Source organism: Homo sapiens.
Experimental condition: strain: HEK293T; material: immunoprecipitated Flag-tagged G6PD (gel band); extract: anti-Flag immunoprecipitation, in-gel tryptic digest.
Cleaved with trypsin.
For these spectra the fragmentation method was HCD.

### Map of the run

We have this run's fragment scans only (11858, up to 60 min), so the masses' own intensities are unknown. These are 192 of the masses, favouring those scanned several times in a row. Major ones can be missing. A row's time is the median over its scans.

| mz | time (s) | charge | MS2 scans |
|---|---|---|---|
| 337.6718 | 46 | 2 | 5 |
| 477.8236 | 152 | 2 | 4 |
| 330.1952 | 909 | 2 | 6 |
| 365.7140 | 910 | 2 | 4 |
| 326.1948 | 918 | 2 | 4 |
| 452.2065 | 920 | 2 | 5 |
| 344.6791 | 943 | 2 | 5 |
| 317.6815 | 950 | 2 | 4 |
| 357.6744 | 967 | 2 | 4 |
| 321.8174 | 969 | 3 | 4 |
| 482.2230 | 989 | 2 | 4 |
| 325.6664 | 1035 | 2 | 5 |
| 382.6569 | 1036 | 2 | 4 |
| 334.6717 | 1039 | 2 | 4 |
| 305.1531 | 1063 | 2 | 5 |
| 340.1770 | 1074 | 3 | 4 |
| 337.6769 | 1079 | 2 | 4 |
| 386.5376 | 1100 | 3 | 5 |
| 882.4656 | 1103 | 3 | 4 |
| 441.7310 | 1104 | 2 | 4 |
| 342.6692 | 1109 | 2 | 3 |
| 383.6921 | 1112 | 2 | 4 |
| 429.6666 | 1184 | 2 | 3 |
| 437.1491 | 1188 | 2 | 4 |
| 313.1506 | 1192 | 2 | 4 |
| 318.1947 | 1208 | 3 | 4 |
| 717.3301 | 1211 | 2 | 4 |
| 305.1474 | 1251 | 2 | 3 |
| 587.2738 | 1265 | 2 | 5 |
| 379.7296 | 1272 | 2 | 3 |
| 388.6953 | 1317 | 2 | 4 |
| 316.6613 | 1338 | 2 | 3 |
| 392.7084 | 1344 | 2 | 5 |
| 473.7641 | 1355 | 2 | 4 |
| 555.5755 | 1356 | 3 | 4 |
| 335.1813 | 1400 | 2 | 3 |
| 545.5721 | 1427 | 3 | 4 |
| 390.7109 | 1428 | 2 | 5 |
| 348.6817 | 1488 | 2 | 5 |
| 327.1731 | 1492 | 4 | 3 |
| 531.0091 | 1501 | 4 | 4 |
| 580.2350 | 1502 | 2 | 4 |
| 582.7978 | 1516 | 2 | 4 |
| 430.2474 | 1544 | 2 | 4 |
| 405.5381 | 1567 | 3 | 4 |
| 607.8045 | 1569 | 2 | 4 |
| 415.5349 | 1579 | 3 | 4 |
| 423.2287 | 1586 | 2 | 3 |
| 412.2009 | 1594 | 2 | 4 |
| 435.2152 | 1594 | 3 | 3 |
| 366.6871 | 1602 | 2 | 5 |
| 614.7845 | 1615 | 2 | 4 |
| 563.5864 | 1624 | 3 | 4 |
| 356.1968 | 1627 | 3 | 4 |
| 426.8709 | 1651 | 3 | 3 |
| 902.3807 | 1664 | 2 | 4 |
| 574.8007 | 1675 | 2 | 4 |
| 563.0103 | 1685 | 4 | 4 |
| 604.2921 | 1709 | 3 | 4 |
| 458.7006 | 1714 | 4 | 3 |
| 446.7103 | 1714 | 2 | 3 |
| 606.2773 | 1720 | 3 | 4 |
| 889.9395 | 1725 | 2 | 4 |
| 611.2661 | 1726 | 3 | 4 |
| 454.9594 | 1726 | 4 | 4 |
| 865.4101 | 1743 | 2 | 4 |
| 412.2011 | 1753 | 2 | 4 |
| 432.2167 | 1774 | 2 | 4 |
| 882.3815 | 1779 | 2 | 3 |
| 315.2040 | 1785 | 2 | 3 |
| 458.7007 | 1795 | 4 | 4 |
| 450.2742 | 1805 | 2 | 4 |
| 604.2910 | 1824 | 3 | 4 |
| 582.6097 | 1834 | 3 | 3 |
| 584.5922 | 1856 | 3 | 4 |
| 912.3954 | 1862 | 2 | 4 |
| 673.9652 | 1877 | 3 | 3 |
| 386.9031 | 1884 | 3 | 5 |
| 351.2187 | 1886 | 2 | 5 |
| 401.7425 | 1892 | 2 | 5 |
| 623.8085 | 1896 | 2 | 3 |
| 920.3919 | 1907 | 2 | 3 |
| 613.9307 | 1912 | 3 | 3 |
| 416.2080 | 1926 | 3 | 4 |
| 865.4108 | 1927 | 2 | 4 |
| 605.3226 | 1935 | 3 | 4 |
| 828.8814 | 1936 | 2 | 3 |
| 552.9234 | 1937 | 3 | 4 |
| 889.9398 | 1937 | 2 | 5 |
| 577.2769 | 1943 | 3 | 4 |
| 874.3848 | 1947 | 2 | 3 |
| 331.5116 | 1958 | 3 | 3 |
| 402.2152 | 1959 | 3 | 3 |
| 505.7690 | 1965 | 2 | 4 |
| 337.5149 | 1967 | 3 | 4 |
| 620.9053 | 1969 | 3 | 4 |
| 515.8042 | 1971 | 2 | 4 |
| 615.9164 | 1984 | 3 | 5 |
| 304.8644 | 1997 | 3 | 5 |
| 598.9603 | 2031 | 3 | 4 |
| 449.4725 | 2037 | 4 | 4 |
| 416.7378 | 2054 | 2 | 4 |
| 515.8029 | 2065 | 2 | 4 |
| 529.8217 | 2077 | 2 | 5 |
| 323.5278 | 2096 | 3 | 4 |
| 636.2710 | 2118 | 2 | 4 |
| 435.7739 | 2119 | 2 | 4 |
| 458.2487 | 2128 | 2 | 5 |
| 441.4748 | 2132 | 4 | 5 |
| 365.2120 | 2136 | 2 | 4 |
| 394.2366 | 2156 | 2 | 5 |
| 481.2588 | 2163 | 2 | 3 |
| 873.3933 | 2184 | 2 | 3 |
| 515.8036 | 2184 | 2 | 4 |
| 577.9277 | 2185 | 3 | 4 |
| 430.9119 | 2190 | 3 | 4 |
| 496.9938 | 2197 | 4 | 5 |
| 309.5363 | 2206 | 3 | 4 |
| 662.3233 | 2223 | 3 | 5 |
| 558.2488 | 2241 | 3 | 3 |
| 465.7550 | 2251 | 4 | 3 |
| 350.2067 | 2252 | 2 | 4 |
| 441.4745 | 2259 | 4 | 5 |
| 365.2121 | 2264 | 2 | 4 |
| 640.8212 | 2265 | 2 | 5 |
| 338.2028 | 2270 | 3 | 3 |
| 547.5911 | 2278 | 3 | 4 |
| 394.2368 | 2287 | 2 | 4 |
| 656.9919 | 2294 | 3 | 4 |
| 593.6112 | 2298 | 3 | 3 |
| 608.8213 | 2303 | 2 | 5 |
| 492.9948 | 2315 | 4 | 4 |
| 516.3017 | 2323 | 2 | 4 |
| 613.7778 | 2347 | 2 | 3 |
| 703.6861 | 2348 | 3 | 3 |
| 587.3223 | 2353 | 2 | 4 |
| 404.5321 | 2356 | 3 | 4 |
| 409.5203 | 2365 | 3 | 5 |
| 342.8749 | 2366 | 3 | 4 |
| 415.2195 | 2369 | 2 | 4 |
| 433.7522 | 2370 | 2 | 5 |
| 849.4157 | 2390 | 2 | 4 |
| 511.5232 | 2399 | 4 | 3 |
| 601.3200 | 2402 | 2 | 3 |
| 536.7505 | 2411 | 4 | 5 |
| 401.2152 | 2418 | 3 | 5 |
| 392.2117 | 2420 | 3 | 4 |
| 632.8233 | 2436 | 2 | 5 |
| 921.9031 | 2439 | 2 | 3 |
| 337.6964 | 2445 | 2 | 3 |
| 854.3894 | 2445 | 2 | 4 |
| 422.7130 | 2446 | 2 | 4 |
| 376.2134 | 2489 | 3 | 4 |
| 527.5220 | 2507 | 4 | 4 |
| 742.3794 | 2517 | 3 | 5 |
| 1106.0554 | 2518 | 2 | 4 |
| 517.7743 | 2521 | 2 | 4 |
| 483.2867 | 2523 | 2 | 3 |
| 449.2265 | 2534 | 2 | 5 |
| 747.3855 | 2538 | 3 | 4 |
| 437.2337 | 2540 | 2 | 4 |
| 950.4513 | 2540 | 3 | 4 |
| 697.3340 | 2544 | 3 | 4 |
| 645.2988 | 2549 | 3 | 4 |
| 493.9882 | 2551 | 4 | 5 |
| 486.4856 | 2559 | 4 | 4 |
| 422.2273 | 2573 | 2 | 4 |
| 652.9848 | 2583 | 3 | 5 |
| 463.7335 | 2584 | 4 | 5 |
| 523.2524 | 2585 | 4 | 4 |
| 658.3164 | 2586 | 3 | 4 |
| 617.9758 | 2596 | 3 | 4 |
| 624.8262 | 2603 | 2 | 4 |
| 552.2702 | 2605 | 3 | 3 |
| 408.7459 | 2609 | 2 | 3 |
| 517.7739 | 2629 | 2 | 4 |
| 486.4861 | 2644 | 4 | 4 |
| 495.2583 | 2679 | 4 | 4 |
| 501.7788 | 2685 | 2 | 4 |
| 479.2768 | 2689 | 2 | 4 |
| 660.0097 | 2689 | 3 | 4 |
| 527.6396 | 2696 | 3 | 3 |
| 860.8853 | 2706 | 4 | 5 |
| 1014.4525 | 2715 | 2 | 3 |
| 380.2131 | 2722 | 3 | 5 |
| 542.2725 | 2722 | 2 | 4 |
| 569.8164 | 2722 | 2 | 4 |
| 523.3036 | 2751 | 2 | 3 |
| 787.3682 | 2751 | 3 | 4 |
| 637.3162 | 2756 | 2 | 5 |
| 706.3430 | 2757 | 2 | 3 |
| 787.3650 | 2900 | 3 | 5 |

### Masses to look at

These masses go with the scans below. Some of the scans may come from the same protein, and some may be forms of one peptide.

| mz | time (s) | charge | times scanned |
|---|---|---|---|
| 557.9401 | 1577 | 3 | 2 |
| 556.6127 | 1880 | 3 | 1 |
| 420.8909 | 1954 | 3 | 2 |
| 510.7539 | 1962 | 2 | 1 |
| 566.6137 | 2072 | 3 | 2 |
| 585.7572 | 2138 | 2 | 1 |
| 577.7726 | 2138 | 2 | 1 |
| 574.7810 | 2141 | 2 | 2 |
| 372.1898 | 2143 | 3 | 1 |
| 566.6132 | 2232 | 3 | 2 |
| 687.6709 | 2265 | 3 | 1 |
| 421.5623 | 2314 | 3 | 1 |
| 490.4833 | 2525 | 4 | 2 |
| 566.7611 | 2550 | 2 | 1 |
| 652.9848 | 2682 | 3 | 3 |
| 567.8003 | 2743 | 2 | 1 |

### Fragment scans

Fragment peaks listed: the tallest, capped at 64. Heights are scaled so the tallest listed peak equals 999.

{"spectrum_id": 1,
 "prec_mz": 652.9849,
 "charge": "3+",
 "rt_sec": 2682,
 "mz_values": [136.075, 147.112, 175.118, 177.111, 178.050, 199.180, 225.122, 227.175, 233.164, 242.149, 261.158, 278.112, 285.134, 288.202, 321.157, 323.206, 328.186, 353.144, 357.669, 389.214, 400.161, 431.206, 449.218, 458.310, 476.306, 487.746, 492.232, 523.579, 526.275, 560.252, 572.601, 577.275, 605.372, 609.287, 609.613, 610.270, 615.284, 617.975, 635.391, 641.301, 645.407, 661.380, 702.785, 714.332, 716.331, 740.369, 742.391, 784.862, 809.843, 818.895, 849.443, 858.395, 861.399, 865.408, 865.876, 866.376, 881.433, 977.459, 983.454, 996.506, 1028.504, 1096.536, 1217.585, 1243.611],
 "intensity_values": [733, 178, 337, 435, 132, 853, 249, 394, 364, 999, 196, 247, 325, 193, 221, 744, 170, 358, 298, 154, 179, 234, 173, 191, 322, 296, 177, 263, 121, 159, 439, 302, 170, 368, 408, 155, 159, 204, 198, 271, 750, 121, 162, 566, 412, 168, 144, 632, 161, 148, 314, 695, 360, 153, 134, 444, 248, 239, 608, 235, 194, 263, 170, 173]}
Interpreted peaks: y1 +K (147.11), y2 +C[+71.0371] (321.16), y3 +Q (449.22), y4 +Q (577.28), y5 +H (714.33), y5++ (357.67), y6 +F (861.40), y6++ (431.21), y7++ +I (487.75), y10++ +AGD (609.29), y12++ +DV (716.33), y13++ +H (784.86), y13+++ (523.58), y14++ +F (858.40), y14+++ (572.60), y15+++ +Q (615.28), b2 +LQ (242.15), b3 +F (389.21), b4 +H (526.28), b5 +D (641.30), b6 +V (740.37), b9 +AGD (983.45), b9++ (492.23), b10 +I (1096.54), b11 +F (1243.61), b14++ +HQQ (818.90), y4-NH3 (560.25), b2-NH3 (225.12), IF-CO internal (233.16), IF internal (261.16), FH internal (285.13), FHD internal (400.16)
Possible sequences:
* LQFHDVAGDIFHQQC[+71.0371]K: 90%

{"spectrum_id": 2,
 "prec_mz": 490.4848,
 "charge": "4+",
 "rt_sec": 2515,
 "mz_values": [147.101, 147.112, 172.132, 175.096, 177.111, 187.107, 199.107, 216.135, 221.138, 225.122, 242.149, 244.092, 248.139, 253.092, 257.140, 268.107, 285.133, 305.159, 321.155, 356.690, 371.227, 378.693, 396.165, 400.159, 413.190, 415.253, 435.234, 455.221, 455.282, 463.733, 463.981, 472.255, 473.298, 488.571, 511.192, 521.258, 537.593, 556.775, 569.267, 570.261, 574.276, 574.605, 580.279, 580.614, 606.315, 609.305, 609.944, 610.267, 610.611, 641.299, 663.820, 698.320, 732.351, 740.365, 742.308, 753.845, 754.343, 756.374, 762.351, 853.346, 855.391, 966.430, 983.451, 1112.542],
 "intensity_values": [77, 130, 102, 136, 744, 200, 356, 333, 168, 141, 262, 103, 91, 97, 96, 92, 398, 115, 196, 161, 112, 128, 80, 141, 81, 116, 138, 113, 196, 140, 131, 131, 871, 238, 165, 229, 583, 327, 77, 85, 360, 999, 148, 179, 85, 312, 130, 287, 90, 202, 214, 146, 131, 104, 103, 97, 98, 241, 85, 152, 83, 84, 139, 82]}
Interpreted peaks: no assignments
Possible sequences: no confident match

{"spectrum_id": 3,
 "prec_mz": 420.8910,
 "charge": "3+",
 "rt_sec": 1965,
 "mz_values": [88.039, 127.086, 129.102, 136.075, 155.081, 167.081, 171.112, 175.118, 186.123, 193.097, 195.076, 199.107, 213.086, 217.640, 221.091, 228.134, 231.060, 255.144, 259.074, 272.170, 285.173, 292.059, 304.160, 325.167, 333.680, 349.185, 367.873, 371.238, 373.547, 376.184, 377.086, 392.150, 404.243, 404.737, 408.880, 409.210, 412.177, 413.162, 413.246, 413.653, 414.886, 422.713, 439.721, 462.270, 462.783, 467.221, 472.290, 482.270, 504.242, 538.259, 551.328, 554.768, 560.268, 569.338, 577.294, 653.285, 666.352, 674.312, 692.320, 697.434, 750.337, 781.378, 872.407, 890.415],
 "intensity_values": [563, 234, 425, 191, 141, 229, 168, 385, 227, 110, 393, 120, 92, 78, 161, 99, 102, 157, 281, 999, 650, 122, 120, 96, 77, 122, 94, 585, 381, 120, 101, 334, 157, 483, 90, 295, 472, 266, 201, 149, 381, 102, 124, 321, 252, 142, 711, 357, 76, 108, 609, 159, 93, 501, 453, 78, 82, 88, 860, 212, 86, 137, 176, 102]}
Interpreted peaks: y1 +R (175.12), y2 +P (272.17), y3 +V (371.24), y4 +T (472.29), y5 +P (569.34), y5++ (285.17), b2 +KG (186.12), b3 +Y (349.19), b4 +L (462.27), b5 +D (577.29), b6 +D (692.32), b8 +PT (890.42), y2-NH3 (255.14), y4-NH3++ (228.13), y5-H2O (551.33), y6-H2O (666.35), y6-H2O++ (333.68), y7-H2O (781.38), b5-NH3 (560.27), b6-H2O (674.31), b8-H2O (872.41), precursor-H2O+++ (414.89), PT-CO internal (171.11), GY-CO internal (193.10), PT internal (199.11), DP internal (213.09), GY internal (221.09), DD internal (231.06), imm. D (88.04), imm. Y (136.08)
Possible sequences:
* KGYLDDPTVPR: 99%

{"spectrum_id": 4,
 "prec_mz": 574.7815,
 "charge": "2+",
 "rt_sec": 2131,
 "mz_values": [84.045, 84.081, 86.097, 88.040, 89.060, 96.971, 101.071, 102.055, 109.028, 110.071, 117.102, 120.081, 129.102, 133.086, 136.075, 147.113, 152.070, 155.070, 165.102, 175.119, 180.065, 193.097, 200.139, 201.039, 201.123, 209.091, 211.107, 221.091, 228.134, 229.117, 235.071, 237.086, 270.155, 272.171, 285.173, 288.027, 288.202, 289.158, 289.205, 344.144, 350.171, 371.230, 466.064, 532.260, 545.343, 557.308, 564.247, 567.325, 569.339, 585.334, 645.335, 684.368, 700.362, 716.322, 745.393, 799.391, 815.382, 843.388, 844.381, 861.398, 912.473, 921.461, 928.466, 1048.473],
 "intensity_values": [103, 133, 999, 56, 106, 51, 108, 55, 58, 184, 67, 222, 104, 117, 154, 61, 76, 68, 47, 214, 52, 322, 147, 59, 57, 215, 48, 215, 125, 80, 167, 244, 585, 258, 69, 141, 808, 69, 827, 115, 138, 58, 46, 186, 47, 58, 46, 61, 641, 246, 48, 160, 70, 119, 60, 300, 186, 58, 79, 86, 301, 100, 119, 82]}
Interpreted peaks: no assignments
Possible sequences: no confident match

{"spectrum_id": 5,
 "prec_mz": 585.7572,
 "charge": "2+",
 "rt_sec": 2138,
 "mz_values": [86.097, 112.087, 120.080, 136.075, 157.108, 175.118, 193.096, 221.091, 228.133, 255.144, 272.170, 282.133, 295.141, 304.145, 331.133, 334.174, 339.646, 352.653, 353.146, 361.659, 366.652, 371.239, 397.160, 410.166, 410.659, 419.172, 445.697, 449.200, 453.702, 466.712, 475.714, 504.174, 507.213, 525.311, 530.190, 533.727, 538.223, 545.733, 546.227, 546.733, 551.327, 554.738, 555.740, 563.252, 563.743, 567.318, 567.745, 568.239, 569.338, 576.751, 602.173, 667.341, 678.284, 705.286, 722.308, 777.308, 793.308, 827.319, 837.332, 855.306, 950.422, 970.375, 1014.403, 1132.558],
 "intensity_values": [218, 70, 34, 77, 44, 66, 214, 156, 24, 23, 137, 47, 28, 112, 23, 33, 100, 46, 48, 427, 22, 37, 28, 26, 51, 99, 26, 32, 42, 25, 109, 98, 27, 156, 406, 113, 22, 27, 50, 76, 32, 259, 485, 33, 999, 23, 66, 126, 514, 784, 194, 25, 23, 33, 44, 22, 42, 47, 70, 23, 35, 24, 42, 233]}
Against scan 3, the neutral mass is about 90.15 Da lighter. Shared peaks include that scan's y1, y2, y3 and y5. Moved by the same mass: scan 3's b6 to 602.17 (b5 here).
Interpreted peaks: y1 +R (175.12), y2 +P (272.17), y3 +V (371.24), y5 +PT (569.34), y6 +D[+37.9469] (722.31), y6++ (361.66), y7 +D (837.33), y7++ (419.17), y8 +L (950.42), y8++ (475.71), b2 +GY (221.09), b3 +L (334.17), b4 +D (449.20), b5 +D[+37.9469] (602.17), y1-H2O (157.11), y2-NH3 (255.14), y5-H2O (551.33), y6-NH3 (705.29), y6-H2O++ (352.65), y6-NH3++ (353.15), y7-H2O++ (410.17), y7-NH3++ (410.66), y8-H2O++ (466.71), a2 (193.10), precursor-H2O++ (576.75), imm. L/I (86.10), imm. R-NH3 (112.09), imm. Y (136.08)
Possible sequences:
* GYLDDPTVPR, carrying a calcium ion in place of two protons (+37.947 Da) at an undetermined site: 90%

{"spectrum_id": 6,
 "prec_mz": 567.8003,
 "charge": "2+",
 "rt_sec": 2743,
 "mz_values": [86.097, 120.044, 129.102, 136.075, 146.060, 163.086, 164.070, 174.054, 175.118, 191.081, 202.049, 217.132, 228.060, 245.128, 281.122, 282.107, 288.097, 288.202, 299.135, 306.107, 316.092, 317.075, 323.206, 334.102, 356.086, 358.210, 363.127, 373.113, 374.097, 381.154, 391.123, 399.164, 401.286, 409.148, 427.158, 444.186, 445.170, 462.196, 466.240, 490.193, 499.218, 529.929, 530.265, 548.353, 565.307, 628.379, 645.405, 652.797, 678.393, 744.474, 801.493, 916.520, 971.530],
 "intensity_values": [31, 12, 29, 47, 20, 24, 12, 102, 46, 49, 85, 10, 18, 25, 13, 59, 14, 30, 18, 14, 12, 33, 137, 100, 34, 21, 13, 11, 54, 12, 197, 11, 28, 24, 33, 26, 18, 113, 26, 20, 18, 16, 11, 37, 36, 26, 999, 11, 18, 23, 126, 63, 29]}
Interpreted peaks: y1 +R (175.12), y2 +L (288.20), y3 +I (401.29), y4 +F (548.35), y5 +P (645.41), y5++ (323.21), y6 +V (744.47), y7 +G (801.49), y8 +D (916.52), b2 +W[+31.9898]D (334.10), b3 +G (391.12), b4 +V (490.19), y5-NH3 (628.38), b2-H2O (316.09), b3-H2O (373.11), a1 (191.08), a2 (306.11), a3 (363.13), a4 (462.20), PF-CO internal (217.13), PF internal (245.13), PFI internal (358.21), imm. L/I (86.10)
Possible sequences:
* W[+31.9898]DGVPFILR: 90%

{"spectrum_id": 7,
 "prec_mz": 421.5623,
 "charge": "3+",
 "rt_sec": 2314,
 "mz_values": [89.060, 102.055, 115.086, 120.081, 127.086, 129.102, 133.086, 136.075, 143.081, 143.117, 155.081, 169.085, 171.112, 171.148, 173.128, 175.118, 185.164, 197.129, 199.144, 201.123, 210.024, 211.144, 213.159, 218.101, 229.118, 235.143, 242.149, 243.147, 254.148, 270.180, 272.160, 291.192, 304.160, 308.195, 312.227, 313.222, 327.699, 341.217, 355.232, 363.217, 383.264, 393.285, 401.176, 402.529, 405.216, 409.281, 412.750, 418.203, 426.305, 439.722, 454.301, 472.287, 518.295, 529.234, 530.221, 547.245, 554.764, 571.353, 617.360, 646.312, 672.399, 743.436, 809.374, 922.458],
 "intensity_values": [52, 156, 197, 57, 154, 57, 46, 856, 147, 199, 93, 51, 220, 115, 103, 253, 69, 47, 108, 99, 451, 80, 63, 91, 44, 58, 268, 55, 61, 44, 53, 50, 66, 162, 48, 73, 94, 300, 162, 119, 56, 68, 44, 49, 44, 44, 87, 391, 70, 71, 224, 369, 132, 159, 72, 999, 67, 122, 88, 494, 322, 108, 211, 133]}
Interpreted peaks: y1 +R (175.12), y2 +E (304.16), y3 +N (418.20), y4 +E (547.25), y5 +V (646.31), y6 +Y (809.37), y7 +L (922.46), b2 +AA (143.08), b3 +V (242.15), b4 +V (341.22), b5 +L (454.30), b6 +Y (617.36), y3-NH3 (401.18), y4-H2O (529.23), y4-NH3 (530.22), a2 (115.09), a4 (313.22), a5 (426.31), AV-CO internal (143.12), AV internal (171.11), VV-CO internal (171.15), VL-CO internal (185.16), VV internal (199.14), VE-CO internal (201.12), VL internal (213.16), VE internal (229.12), AVV internal (270.18), VVL internal (312.23), AVVL internal (383.26), imm. E (102.06), imm. Y (136.08)
Possible sequences:
* AAVVLYVENER: 99%

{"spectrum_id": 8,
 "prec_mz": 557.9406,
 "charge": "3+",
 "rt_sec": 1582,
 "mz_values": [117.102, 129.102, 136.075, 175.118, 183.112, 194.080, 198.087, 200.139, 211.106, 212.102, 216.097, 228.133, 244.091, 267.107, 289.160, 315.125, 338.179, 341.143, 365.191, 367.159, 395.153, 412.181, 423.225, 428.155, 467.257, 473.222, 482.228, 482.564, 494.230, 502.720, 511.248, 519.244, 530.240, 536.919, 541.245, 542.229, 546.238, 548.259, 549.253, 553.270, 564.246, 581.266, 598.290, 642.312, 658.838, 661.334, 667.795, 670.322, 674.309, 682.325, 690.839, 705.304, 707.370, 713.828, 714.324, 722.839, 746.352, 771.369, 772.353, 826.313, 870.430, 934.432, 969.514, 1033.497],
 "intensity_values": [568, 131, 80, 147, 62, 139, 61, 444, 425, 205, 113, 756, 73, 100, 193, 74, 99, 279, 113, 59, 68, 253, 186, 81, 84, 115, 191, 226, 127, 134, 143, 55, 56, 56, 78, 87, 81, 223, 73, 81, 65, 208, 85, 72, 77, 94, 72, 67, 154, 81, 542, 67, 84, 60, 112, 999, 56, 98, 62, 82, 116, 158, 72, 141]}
Interpreted peaks: y4 (542.23), y5 +K (670.32), y6 +T (771.37), y7 +Y (934.43), y8 +V (1033.50), y11++ +NEA (674.31), y12++ +P (722.84), y12+++ (482.23), b2 +VQ (228.13), y1-H2O (129.10), y12-H2O++ (713.83), y12-NH3++ (714.32), b2-NH3 (211.11), a2 (200.14), NEA internal (315.13), PNE internal (341.14), PNEA internal (412.18), PNEAV internal (511.25), imm. Y (136.08), y12+++ M+1 (482.56)
Possible sequences:
* VQPNEAVYTKMM[+31.9898]TK: 60%
* VQPNEAVYTKM[+31.9898]MTK: 30%
Same sequence; the site is what is uncertain.

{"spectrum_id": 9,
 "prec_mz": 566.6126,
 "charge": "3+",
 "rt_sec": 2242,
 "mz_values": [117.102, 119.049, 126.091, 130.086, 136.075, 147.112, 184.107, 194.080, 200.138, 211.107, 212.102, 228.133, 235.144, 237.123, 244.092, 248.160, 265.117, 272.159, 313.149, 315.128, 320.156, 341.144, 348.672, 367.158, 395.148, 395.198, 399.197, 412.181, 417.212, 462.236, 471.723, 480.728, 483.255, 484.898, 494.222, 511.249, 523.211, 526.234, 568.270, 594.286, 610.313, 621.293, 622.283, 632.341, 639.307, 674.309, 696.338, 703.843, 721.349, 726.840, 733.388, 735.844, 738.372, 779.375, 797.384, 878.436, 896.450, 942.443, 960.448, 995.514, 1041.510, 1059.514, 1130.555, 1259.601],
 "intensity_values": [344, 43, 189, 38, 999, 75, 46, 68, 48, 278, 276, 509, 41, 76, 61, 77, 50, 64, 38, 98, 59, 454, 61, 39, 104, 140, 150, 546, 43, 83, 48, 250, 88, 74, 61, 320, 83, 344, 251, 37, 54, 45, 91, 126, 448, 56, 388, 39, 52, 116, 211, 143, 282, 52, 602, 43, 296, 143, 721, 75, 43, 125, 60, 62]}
Interpreted peaks: y1 +K (147.11), y2 +T (248.16), y3 +M[+15.9949] (395.20), y4 +M (526.23), y5 +K[+42.0106] (696.34), y5++ (348.67), y6 +T (797.38), y6++ (399.20), y7 +Y (960.45), y7++ (480.73), y8 +V (1059.51), y9 +A (1130.56), y10 +E (1259.60), y12++ +PN (735.84), b2 +VQ (228.13), b5 +PNE (568.27), b6 +A (639.31), b7 +V (738.37), y1-NH3 (130.09), y4-CH4SO (462.24), y5-CH4SO (632.34), y6-CH4SO (733.39), y6-H2O (779.38), y7-CH4SO (896.45), y7-H2O (942.44), y7-H2O++ (471.72), y8-CH4SO (995.51), y8-H2O (1041.51), y12-H2O++ (726.84), b2-NH3 (211.11), b6-H2O (621.29), b6-NH3 (622.28), b7-NH3 (721.35), a2 (200.14), PN-CO internal (184.11), PN internal (212.10), YT-CO internal (237.12), NE internal (244.09), YT internal (265.12), TK[+42.0106] internal (272.16), NEA internal (315.13), PNE internal (341.14), PNEA internal (412.18), PNEAV internal (511.25), PNEAVY internal (674.31), imm. K(ac)-NH3 (126.09), imm. Y (136.08)
Possible sequences:
* VQPNEAVYTK[+42.0106]MM[+15.9949]TK: 85%
* other: 15%

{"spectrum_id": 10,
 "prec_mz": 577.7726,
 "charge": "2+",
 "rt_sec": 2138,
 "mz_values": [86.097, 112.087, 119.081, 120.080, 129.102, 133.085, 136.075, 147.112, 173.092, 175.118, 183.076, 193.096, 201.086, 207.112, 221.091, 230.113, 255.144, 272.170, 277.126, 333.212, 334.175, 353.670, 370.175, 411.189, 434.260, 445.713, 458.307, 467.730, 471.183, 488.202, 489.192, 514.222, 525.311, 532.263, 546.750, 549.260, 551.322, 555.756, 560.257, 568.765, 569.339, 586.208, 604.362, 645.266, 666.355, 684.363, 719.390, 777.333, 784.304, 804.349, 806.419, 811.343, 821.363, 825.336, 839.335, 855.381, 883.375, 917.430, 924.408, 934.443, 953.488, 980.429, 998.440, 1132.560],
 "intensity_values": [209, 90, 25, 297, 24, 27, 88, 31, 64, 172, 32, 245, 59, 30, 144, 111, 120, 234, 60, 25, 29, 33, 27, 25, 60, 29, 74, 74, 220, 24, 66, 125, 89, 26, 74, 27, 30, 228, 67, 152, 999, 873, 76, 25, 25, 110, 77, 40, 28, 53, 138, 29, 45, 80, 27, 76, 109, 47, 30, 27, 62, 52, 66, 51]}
Compared with scan 5, the neutral mass is about 15.97 Da lighter. The peaks in common include that scan's b2, b3, y1, y2 and y5. Moved by the same mass, divided by the ion's charge: scan 5's b5 to 586.21, y7 to 821.36, y7++ to 411.19, y8++ to 467.73.
Interpreted peaks: y1 +R (175.12), y2 +P (272.17), y5 +PTV (569.34), y6 +D (684.36), y7 +D[+21.9819] (821.36), y7++ (411.19), y8++ +L (467.73), y9++ +Y (549.26), b2 +GY (221.09), b3 +L (334.18), b4 +D[+21.9819] (471.18), b5 +D (586.21), b7 +PT (784.30), b8 +V (883.38), b9 +P (980.43), y2-NH3 (255.14), y5-H2O (551.32), y6-H2O (666.36), y7-NH3 (804.35), y8-NH3 (917.43), a2 (193.10), a8 (855.38), precursor-H2O++ (568.77), imm. L/I (86.10), imm. R-NH3 (112.09), imm. Y (136.08)
Possible sequences:
* GYLDDPTVPR, carrying a sodium ion in place of a proton (+21.982 Da) at an undetermined site: 90%

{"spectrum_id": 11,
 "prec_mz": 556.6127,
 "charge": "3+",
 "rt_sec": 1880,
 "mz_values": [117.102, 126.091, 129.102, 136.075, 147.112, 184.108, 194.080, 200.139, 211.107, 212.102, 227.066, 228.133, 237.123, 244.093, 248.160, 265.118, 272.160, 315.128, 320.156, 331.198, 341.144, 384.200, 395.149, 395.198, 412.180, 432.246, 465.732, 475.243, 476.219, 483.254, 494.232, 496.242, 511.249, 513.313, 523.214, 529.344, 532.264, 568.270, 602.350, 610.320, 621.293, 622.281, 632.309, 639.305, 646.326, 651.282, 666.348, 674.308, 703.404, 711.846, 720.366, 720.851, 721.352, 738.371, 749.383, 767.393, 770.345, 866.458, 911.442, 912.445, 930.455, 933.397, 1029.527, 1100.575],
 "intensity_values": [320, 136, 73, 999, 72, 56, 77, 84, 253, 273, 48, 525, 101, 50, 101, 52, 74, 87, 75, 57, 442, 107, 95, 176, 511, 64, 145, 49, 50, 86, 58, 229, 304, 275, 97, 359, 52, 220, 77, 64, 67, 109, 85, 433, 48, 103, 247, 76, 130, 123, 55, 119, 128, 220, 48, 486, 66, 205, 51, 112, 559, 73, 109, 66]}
Relative to scan 9, this peptide measures about 30.00 Da lighter. Recurring here: that scan's b2, b5, b6, b7, y1 and y2. Shifted by that mass, divided by the ion's charge: that scan's y6 to 767.39, y6++ to 384.20, y7 to 930.46, y7++ to 465.73, y8 to 1029.53.
Interpreted peaks: y1 +K (147.11), y2 +T (248.16), y6 (767.39), y6++ (384.20), y7 +Y (930.46), y7++ (465.73), y8 +V (1029.53), y12++ (720.85), b2 +VQ (228.13), b5 +PNE (568.27), b6 +A (639.31), b7 +V (738.37), y1-H2O (129.10), y6-H2O (749.38), y7-H2O (912.45), y12-H2O++ (711.85), b2-NH3 (211.11), b6-H2O (621.29), b6-NH3 (622.28), b7-H2O (720.37), b7-NH3 (721.35), a2 (200.14), PN-CO internal (184.11), PN internal (212.10), YT-CO internal (237.12), NE internal (244.09), YT internal (265.12), NEA internal (315.13), PNE internal (341.14), PNEA internal (412.18), PNEAV internal (511.25), imm. Y (136.08)
Possible sequences:
* VQPNEAVYTK[+27.9949]MMTK: 90%

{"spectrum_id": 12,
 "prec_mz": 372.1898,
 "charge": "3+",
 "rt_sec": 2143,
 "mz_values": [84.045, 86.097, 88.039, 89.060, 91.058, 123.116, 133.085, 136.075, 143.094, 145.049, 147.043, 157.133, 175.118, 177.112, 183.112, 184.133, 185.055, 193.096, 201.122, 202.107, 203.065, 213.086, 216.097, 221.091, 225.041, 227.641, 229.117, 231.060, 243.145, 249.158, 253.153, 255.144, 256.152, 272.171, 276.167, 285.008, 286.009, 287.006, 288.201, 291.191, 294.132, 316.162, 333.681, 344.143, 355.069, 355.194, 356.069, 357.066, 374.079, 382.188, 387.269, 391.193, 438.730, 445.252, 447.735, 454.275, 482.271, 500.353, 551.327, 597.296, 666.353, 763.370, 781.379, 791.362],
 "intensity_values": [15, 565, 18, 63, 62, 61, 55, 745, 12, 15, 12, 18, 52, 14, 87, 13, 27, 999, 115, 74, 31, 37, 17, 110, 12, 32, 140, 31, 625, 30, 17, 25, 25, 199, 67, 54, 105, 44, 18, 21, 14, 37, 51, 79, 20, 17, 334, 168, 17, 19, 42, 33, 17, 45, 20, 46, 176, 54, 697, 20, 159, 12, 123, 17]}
Relative to scan 10, the neutral mass is about 39.98 Da lighter. Recurring here: that scan's b2, y1 and y2. Moved by the same mass, divided by the ion's charge: that scan's y7 to 781.38, y7++ to 391.19, y8++ to 447.74.
Interpreted peaks: y1 +R (175.12), y2 +P (272.17), y4 +T[-18.0106]V (454.28), y4++ (227.64), y5 +P (551.33), y5++ (276.17), y6 +D (666.35), y6++ (333.68), y7 +D (781.38), y7++ (391.19), y8++ +L (447.74), b2 +GY (221.09), y2-NH3 (255.14), y7-H2O (763.37), y7-H2O++ (382.19), y8-H2O++ (438.73), b3-H2O (316.16), a2 (193.10), T[-18.0106]V internal (183.11), LD-CO internal (201.12), DD-CO internal (203.07), DP internal (213.09), LD internal (229.12), DD internal (231.06), LDD internal (344.14), imm. L/I (86.10), imm. D (88.04), imm. Y (136.08)
Possible sequences:
* GYLDDPT[-18.0106]VPR: 85%
* other: 15%

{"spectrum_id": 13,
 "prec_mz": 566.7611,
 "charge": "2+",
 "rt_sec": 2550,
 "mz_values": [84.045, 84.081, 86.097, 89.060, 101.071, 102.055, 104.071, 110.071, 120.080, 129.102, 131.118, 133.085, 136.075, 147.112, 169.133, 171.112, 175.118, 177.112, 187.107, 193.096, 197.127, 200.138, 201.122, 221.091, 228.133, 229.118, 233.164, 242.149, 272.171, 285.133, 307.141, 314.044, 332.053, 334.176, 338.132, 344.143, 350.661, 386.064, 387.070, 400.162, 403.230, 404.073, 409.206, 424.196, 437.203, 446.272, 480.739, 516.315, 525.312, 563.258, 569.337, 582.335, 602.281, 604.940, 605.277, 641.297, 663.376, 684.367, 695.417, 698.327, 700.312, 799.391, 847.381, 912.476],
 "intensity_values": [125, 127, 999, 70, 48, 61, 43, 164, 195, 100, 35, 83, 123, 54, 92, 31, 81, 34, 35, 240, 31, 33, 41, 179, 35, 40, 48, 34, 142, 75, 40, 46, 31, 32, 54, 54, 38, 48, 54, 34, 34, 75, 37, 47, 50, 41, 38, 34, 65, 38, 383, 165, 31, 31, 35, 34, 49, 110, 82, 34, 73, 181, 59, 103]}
Interpreted peaks: y1 +K (147.11), y2 +C[+57.0215] (307.14), y4 +QQ (563.26), y5 +H (700.31), y5++ (350.66), y6 +F (847.38), y6++ (424.20), y7++ +I (480.74), b6 (698.33), y1-H2O (129.10), imm. Q-NH3 (84.05), imm. K-NH3 (84.08), imm. L/I (86.10), imm. Q (101.07), imm. H (110.07), imm. F (120.08)
Possible sequences:
* GDIFHQQC[+57.0215]K: 85%
* other: 15%

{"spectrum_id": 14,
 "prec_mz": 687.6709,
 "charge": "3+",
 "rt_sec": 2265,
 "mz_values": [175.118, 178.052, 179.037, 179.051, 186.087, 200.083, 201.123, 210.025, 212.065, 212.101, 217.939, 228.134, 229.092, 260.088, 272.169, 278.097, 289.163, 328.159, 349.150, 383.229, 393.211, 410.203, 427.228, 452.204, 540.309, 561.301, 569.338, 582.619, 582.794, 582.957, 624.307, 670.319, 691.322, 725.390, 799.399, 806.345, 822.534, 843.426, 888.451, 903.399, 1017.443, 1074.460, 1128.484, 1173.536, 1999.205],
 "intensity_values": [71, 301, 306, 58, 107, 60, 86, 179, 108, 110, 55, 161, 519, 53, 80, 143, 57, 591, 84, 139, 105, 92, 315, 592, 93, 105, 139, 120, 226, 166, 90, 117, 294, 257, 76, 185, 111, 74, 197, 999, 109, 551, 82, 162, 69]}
Interpreted peaks: y7 (691.32), y8 +D (806.35), y9 +P (903.40), y9++ (452.20), y10 +N (1017.44), y11 +G (1074.46), y12 +V (1173.54), b2 +NN (229.09), b3 +V (328.16), b4 +V (427.23), b5 +L (540.31), b7 +GQ (725.39), b8 +Y (888.45), b2-NH3 (212.07), b4-NH3 (410.20), GQ internal (186.09), NP internal (212.10), GQY internal (349.15)
Possible sequences:
* NNVVLGQYVGNPDGEGEATK: 99%

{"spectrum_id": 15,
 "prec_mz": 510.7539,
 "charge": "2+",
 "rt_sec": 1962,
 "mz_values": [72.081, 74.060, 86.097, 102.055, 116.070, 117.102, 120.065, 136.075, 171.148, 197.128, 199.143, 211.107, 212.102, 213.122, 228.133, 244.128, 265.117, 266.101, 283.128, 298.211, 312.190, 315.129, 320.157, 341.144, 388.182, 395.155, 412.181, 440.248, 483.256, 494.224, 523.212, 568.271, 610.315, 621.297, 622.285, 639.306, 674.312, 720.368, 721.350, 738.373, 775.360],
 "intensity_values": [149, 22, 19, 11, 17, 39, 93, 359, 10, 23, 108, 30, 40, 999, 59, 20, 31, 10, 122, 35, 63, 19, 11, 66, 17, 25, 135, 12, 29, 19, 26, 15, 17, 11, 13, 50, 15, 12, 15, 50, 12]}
Relative to scan 11, this peptide measures about 647.32 Da lighter. Shared peaks include that scan's b2, b5, b6 and b7. Moved by the same mass: scan 11's y6 to 120.07 (y1 here), y7 to 283.13 (y2 here).
Interpreted peaks: y1 +T (120.07), y2 +Y (283.13), b2 +VQ (228.13), b5 +PNE (568.27), b6 +A (639.31), b7 +V (738.37), y1-H2O (102.06), y2-H2O (265.12), y7-H2O (775.36), b2-NH3 (211.11), b6-H2O (621.30), b6-NH3 (622.29), b7-H2O (720.37), b7-NH3 (721.35), NEA internal (315.13), PNE internal (341.14), PNEA internal (412.18), PNEAVY internal (674.31), imm. V (72.08), imm. T (74.06), imm. Y (136.08)
Possible sequences:
* VQPNEAVYT: 99%

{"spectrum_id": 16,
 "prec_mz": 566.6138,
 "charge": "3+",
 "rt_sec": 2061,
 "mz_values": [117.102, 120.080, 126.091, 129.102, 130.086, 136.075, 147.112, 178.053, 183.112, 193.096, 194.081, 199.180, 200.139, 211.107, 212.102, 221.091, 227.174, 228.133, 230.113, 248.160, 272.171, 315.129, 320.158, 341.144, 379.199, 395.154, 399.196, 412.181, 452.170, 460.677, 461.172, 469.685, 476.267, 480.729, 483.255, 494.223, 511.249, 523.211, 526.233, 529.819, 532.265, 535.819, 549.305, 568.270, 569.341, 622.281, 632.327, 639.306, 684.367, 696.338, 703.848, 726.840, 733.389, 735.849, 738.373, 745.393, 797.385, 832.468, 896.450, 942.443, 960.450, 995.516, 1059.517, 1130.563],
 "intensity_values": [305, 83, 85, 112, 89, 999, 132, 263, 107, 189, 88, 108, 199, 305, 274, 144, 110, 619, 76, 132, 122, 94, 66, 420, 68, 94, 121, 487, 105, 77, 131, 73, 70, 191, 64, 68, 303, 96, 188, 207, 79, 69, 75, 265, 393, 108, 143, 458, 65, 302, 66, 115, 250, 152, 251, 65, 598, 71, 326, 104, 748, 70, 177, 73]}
The same precursor as scan 9, but 3 min earlier. A modification may sit on another residue here, which would move the fragments between the two sites. Recurring here: scan 9's y5, y6, y6++, y7, y7++, y8, y9 and y12++.
Interpreted peaks: y1 +K (147.11), y2 +T (248.16), y3 +M (379.20), y4 +M[+15.9949] (526.23), y5 +K[+42.0106] (696.34), y6 +T (797.39), y6++ (399.20), y7 +Y (960.45), y7++ (480.73), y8 +V (1059.52), y9 +A (1130.56), y12++ +PNE (735.85), b2 +VQ (228.13), b5 +PNE (568.27), b6 +A (639.31), b7 +V (738.37), y1-H2O (129.10), y1-NH3 (130.09), y6-CH4SO (733.39), y7-CH4SO (896.45), y7-H2O (942.44), y8-CH4SO (995.52), y12-CH4SO++ (703.85), y12-H2O++ (726.84), b2-NH3 (211.11), b6-NH3 (622.28), a2 (200.14), PN internal (212.10), NEA internal (315.13), PNE internal (341.14), PNEA internal (412.18), PNEAV internal (511.25), imm. K(ac)-NH3 (126.09), imm. Y (136.08)
Possible sequences:
* VQPNEAVYTK[+42.0106]M[+15.9949]MTK: 85%
* VQPNEAVYTK[+42.0106]MM[+15.9949]TK: 5%
Same sequence; the site is what is uncertain.

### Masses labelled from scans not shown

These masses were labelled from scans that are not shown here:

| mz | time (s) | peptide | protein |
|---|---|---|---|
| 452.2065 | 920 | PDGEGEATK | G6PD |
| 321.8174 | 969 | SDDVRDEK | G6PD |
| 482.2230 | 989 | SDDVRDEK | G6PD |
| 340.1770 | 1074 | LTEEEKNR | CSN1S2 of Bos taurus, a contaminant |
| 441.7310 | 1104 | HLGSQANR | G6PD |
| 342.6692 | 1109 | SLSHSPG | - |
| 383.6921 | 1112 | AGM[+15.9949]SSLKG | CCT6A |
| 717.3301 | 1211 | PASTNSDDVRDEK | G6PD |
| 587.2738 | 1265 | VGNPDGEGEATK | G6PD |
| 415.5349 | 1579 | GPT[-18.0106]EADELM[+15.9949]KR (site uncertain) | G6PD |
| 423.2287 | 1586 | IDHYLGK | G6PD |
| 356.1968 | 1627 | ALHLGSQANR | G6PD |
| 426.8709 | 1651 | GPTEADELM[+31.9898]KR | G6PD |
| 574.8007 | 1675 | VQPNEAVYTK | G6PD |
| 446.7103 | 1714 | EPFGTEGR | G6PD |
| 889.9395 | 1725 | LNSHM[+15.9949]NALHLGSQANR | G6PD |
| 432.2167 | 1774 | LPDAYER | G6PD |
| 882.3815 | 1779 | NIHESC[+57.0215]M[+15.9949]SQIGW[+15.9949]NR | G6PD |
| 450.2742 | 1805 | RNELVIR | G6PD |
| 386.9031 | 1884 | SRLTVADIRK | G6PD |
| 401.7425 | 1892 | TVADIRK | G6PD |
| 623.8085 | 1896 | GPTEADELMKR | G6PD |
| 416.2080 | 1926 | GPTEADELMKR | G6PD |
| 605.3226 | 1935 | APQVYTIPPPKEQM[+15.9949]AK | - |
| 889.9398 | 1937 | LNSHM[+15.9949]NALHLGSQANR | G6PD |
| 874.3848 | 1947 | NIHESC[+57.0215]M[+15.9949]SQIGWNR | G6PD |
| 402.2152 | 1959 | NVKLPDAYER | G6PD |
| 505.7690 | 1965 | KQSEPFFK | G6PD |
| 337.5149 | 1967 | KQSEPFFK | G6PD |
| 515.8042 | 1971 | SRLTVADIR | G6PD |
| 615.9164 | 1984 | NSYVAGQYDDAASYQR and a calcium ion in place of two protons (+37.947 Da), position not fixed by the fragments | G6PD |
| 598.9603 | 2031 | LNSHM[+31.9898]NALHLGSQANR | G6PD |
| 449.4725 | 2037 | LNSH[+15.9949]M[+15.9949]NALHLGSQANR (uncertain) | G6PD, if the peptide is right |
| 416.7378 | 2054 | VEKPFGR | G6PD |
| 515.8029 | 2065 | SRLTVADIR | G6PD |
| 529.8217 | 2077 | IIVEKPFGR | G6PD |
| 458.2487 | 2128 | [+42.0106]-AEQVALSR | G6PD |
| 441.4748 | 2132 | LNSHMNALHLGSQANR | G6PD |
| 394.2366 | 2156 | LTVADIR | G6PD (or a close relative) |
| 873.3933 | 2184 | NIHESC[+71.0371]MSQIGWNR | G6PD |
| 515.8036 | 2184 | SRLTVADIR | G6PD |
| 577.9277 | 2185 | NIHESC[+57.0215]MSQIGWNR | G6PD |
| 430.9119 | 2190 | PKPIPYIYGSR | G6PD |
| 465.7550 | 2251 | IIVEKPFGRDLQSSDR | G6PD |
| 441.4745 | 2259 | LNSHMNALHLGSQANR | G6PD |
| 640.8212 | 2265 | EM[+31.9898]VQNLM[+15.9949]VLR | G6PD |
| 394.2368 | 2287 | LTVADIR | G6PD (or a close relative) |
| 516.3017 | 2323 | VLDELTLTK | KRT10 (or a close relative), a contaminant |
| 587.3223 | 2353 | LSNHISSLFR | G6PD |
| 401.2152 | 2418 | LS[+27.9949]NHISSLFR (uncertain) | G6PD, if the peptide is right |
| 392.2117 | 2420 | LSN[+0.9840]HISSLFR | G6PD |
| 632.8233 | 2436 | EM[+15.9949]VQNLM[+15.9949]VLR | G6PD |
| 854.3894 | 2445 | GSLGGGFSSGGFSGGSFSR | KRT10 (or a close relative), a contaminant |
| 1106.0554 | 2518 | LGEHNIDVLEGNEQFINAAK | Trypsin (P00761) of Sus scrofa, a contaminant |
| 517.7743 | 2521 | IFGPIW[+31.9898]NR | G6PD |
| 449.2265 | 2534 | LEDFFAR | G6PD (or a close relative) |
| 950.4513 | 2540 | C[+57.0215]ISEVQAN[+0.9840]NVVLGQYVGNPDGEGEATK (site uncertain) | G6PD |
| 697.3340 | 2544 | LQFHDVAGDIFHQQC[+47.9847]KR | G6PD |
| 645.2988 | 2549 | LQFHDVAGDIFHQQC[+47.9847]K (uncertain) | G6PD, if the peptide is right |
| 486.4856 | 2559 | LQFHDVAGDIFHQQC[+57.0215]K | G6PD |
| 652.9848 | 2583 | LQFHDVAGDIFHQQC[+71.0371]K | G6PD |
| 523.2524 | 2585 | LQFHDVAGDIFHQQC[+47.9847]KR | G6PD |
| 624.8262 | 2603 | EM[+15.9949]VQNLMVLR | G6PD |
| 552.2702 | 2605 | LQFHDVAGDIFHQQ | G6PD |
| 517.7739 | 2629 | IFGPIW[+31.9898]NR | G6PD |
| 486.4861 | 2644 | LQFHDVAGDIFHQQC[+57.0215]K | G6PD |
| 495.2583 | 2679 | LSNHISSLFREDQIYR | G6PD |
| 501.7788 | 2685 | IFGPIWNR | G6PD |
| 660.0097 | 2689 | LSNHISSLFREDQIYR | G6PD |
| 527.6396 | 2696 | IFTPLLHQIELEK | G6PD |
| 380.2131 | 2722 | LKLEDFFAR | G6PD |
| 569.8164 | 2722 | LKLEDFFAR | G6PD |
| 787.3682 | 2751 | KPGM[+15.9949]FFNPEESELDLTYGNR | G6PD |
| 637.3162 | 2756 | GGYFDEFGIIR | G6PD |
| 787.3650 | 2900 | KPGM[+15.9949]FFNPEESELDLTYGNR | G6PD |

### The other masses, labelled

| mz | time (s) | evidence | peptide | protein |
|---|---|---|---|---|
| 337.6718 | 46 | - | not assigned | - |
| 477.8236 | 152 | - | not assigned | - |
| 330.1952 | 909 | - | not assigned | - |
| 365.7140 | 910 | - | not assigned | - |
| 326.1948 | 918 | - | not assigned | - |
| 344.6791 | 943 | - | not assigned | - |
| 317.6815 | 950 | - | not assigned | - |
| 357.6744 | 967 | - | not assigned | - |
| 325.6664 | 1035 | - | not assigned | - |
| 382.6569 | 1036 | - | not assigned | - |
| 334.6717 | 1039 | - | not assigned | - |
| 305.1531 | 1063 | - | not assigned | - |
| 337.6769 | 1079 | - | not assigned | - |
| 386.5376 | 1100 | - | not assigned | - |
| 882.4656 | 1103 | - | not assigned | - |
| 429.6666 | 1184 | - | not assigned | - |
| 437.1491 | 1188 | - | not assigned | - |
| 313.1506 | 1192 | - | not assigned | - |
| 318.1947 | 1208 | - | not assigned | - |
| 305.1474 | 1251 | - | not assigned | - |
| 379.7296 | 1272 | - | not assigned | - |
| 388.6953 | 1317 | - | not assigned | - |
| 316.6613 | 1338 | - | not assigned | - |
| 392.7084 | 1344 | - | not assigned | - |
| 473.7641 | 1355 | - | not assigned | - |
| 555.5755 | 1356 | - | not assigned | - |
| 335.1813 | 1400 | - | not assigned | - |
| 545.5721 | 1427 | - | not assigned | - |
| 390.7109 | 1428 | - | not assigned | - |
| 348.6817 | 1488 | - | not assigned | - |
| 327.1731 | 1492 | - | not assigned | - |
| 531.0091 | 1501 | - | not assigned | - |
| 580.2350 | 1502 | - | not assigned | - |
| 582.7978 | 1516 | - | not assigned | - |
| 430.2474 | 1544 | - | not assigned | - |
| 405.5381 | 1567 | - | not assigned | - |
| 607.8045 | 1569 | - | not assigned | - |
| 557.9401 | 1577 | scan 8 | VQPNEAVYTKMM[+31.9898]TK (site uncertain) | G6PD |
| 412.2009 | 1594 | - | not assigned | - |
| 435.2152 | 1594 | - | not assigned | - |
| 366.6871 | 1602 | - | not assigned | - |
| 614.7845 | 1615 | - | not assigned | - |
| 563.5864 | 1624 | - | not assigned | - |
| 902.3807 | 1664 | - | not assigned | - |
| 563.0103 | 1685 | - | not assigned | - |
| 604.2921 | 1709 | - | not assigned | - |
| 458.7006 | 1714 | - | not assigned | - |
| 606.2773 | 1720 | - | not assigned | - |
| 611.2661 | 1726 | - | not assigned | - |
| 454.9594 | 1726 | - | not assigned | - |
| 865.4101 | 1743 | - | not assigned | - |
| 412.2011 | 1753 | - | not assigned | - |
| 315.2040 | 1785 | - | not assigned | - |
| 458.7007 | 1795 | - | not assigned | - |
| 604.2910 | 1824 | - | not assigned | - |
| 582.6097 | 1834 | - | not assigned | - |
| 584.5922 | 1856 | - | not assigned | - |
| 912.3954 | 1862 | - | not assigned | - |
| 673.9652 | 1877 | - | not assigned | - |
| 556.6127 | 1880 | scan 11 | VQPNEAVYTK[+27.9949]MMTK | G6PD |
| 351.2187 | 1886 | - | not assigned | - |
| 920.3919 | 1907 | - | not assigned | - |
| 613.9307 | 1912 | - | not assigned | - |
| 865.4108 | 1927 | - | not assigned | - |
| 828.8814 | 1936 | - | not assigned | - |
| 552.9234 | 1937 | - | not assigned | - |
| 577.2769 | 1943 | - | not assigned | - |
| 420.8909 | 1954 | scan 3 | KGYLDDPTVPR | G6PD |
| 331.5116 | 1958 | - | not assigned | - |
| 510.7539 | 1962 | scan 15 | VQPNEAVYT | G6PD |
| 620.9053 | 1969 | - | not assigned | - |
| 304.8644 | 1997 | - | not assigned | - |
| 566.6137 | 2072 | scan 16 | VQPNEAVYTK[+42.0106]M[+15.9949]MTK (site uncertain) | G6PD |
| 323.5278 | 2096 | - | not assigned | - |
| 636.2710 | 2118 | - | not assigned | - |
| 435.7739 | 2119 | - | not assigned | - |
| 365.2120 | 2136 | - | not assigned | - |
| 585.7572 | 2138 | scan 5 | GYLDDPTVPR + a calcium ion in place of two protons (+37.947 Da) (site open) | G6PD |
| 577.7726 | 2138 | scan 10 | GYLDDPTVPR with a sodium ion in place of a proton (+21.982 Da) (unlocalised) | G6PD |
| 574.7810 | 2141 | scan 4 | not assigned | - |
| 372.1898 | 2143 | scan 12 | GYLDDPT[-18.0106]VPR | G6PD |
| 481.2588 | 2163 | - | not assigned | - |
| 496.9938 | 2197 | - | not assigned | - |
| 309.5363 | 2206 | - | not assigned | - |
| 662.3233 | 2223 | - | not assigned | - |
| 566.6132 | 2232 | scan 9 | VQPNEAVYTK[+42.0106]MM[+15.9949]TK | G6PD |
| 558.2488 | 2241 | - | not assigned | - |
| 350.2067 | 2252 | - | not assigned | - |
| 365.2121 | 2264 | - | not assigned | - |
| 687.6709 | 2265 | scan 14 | NNVVLGQYVGNPDGEGEATK | G6PD |
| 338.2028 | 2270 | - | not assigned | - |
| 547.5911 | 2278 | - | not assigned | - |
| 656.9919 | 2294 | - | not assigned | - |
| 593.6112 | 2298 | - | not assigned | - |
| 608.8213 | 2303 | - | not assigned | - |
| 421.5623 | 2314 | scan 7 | AAVVLYVENER | G6PD |
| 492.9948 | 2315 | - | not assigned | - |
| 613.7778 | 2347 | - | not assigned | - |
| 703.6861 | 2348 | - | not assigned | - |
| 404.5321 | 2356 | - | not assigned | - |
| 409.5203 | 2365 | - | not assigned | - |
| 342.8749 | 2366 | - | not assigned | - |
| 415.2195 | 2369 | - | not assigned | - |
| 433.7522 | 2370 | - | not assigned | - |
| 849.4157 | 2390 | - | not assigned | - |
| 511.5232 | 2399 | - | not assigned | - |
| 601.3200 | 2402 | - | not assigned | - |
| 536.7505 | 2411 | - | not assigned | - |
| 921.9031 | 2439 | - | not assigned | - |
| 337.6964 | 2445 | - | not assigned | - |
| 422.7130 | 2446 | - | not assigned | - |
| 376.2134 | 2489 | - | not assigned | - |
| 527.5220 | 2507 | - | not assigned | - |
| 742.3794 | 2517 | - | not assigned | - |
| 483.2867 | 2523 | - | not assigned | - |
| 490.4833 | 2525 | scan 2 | not assigned | - |
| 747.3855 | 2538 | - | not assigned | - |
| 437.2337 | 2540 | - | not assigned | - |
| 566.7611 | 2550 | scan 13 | GDIFHQQC[+57.0215]K | G6PD |
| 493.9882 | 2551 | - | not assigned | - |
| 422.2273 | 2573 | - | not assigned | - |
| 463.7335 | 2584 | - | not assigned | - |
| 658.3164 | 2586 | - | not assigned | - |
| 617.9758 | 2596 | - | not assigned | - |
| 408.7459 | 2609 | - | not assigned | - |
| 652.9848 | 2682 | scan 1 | LQFHDVAGDIFHQQC[+71.0371]K | G6PD |
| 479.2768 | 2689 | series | probably an ethoxylated polymer, in a series with steps of C2H4O | - |
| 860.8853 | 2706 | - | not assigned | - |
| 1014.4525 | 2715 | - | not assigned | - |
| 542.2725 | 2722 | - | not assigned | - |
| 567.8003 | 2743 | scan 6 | W[+31.9898]DGVPFILR | G6PD |
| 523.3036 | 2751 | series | probably an ethoxylated polymer, in a series with steps of C2H4O | - |
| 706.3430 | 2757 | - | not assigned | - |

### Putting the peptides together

- Scans 1, 3, 5, 6, 7, 8, 9, 10, 11, 12, 13, 14, 15 and 16: 9 peptides of Glucose-6-phosphate 1-dehydrogenase (G6PD, P11413). These scans cover residues 301-330, 338-357, 371-386 and 394-407 of its 515 residues.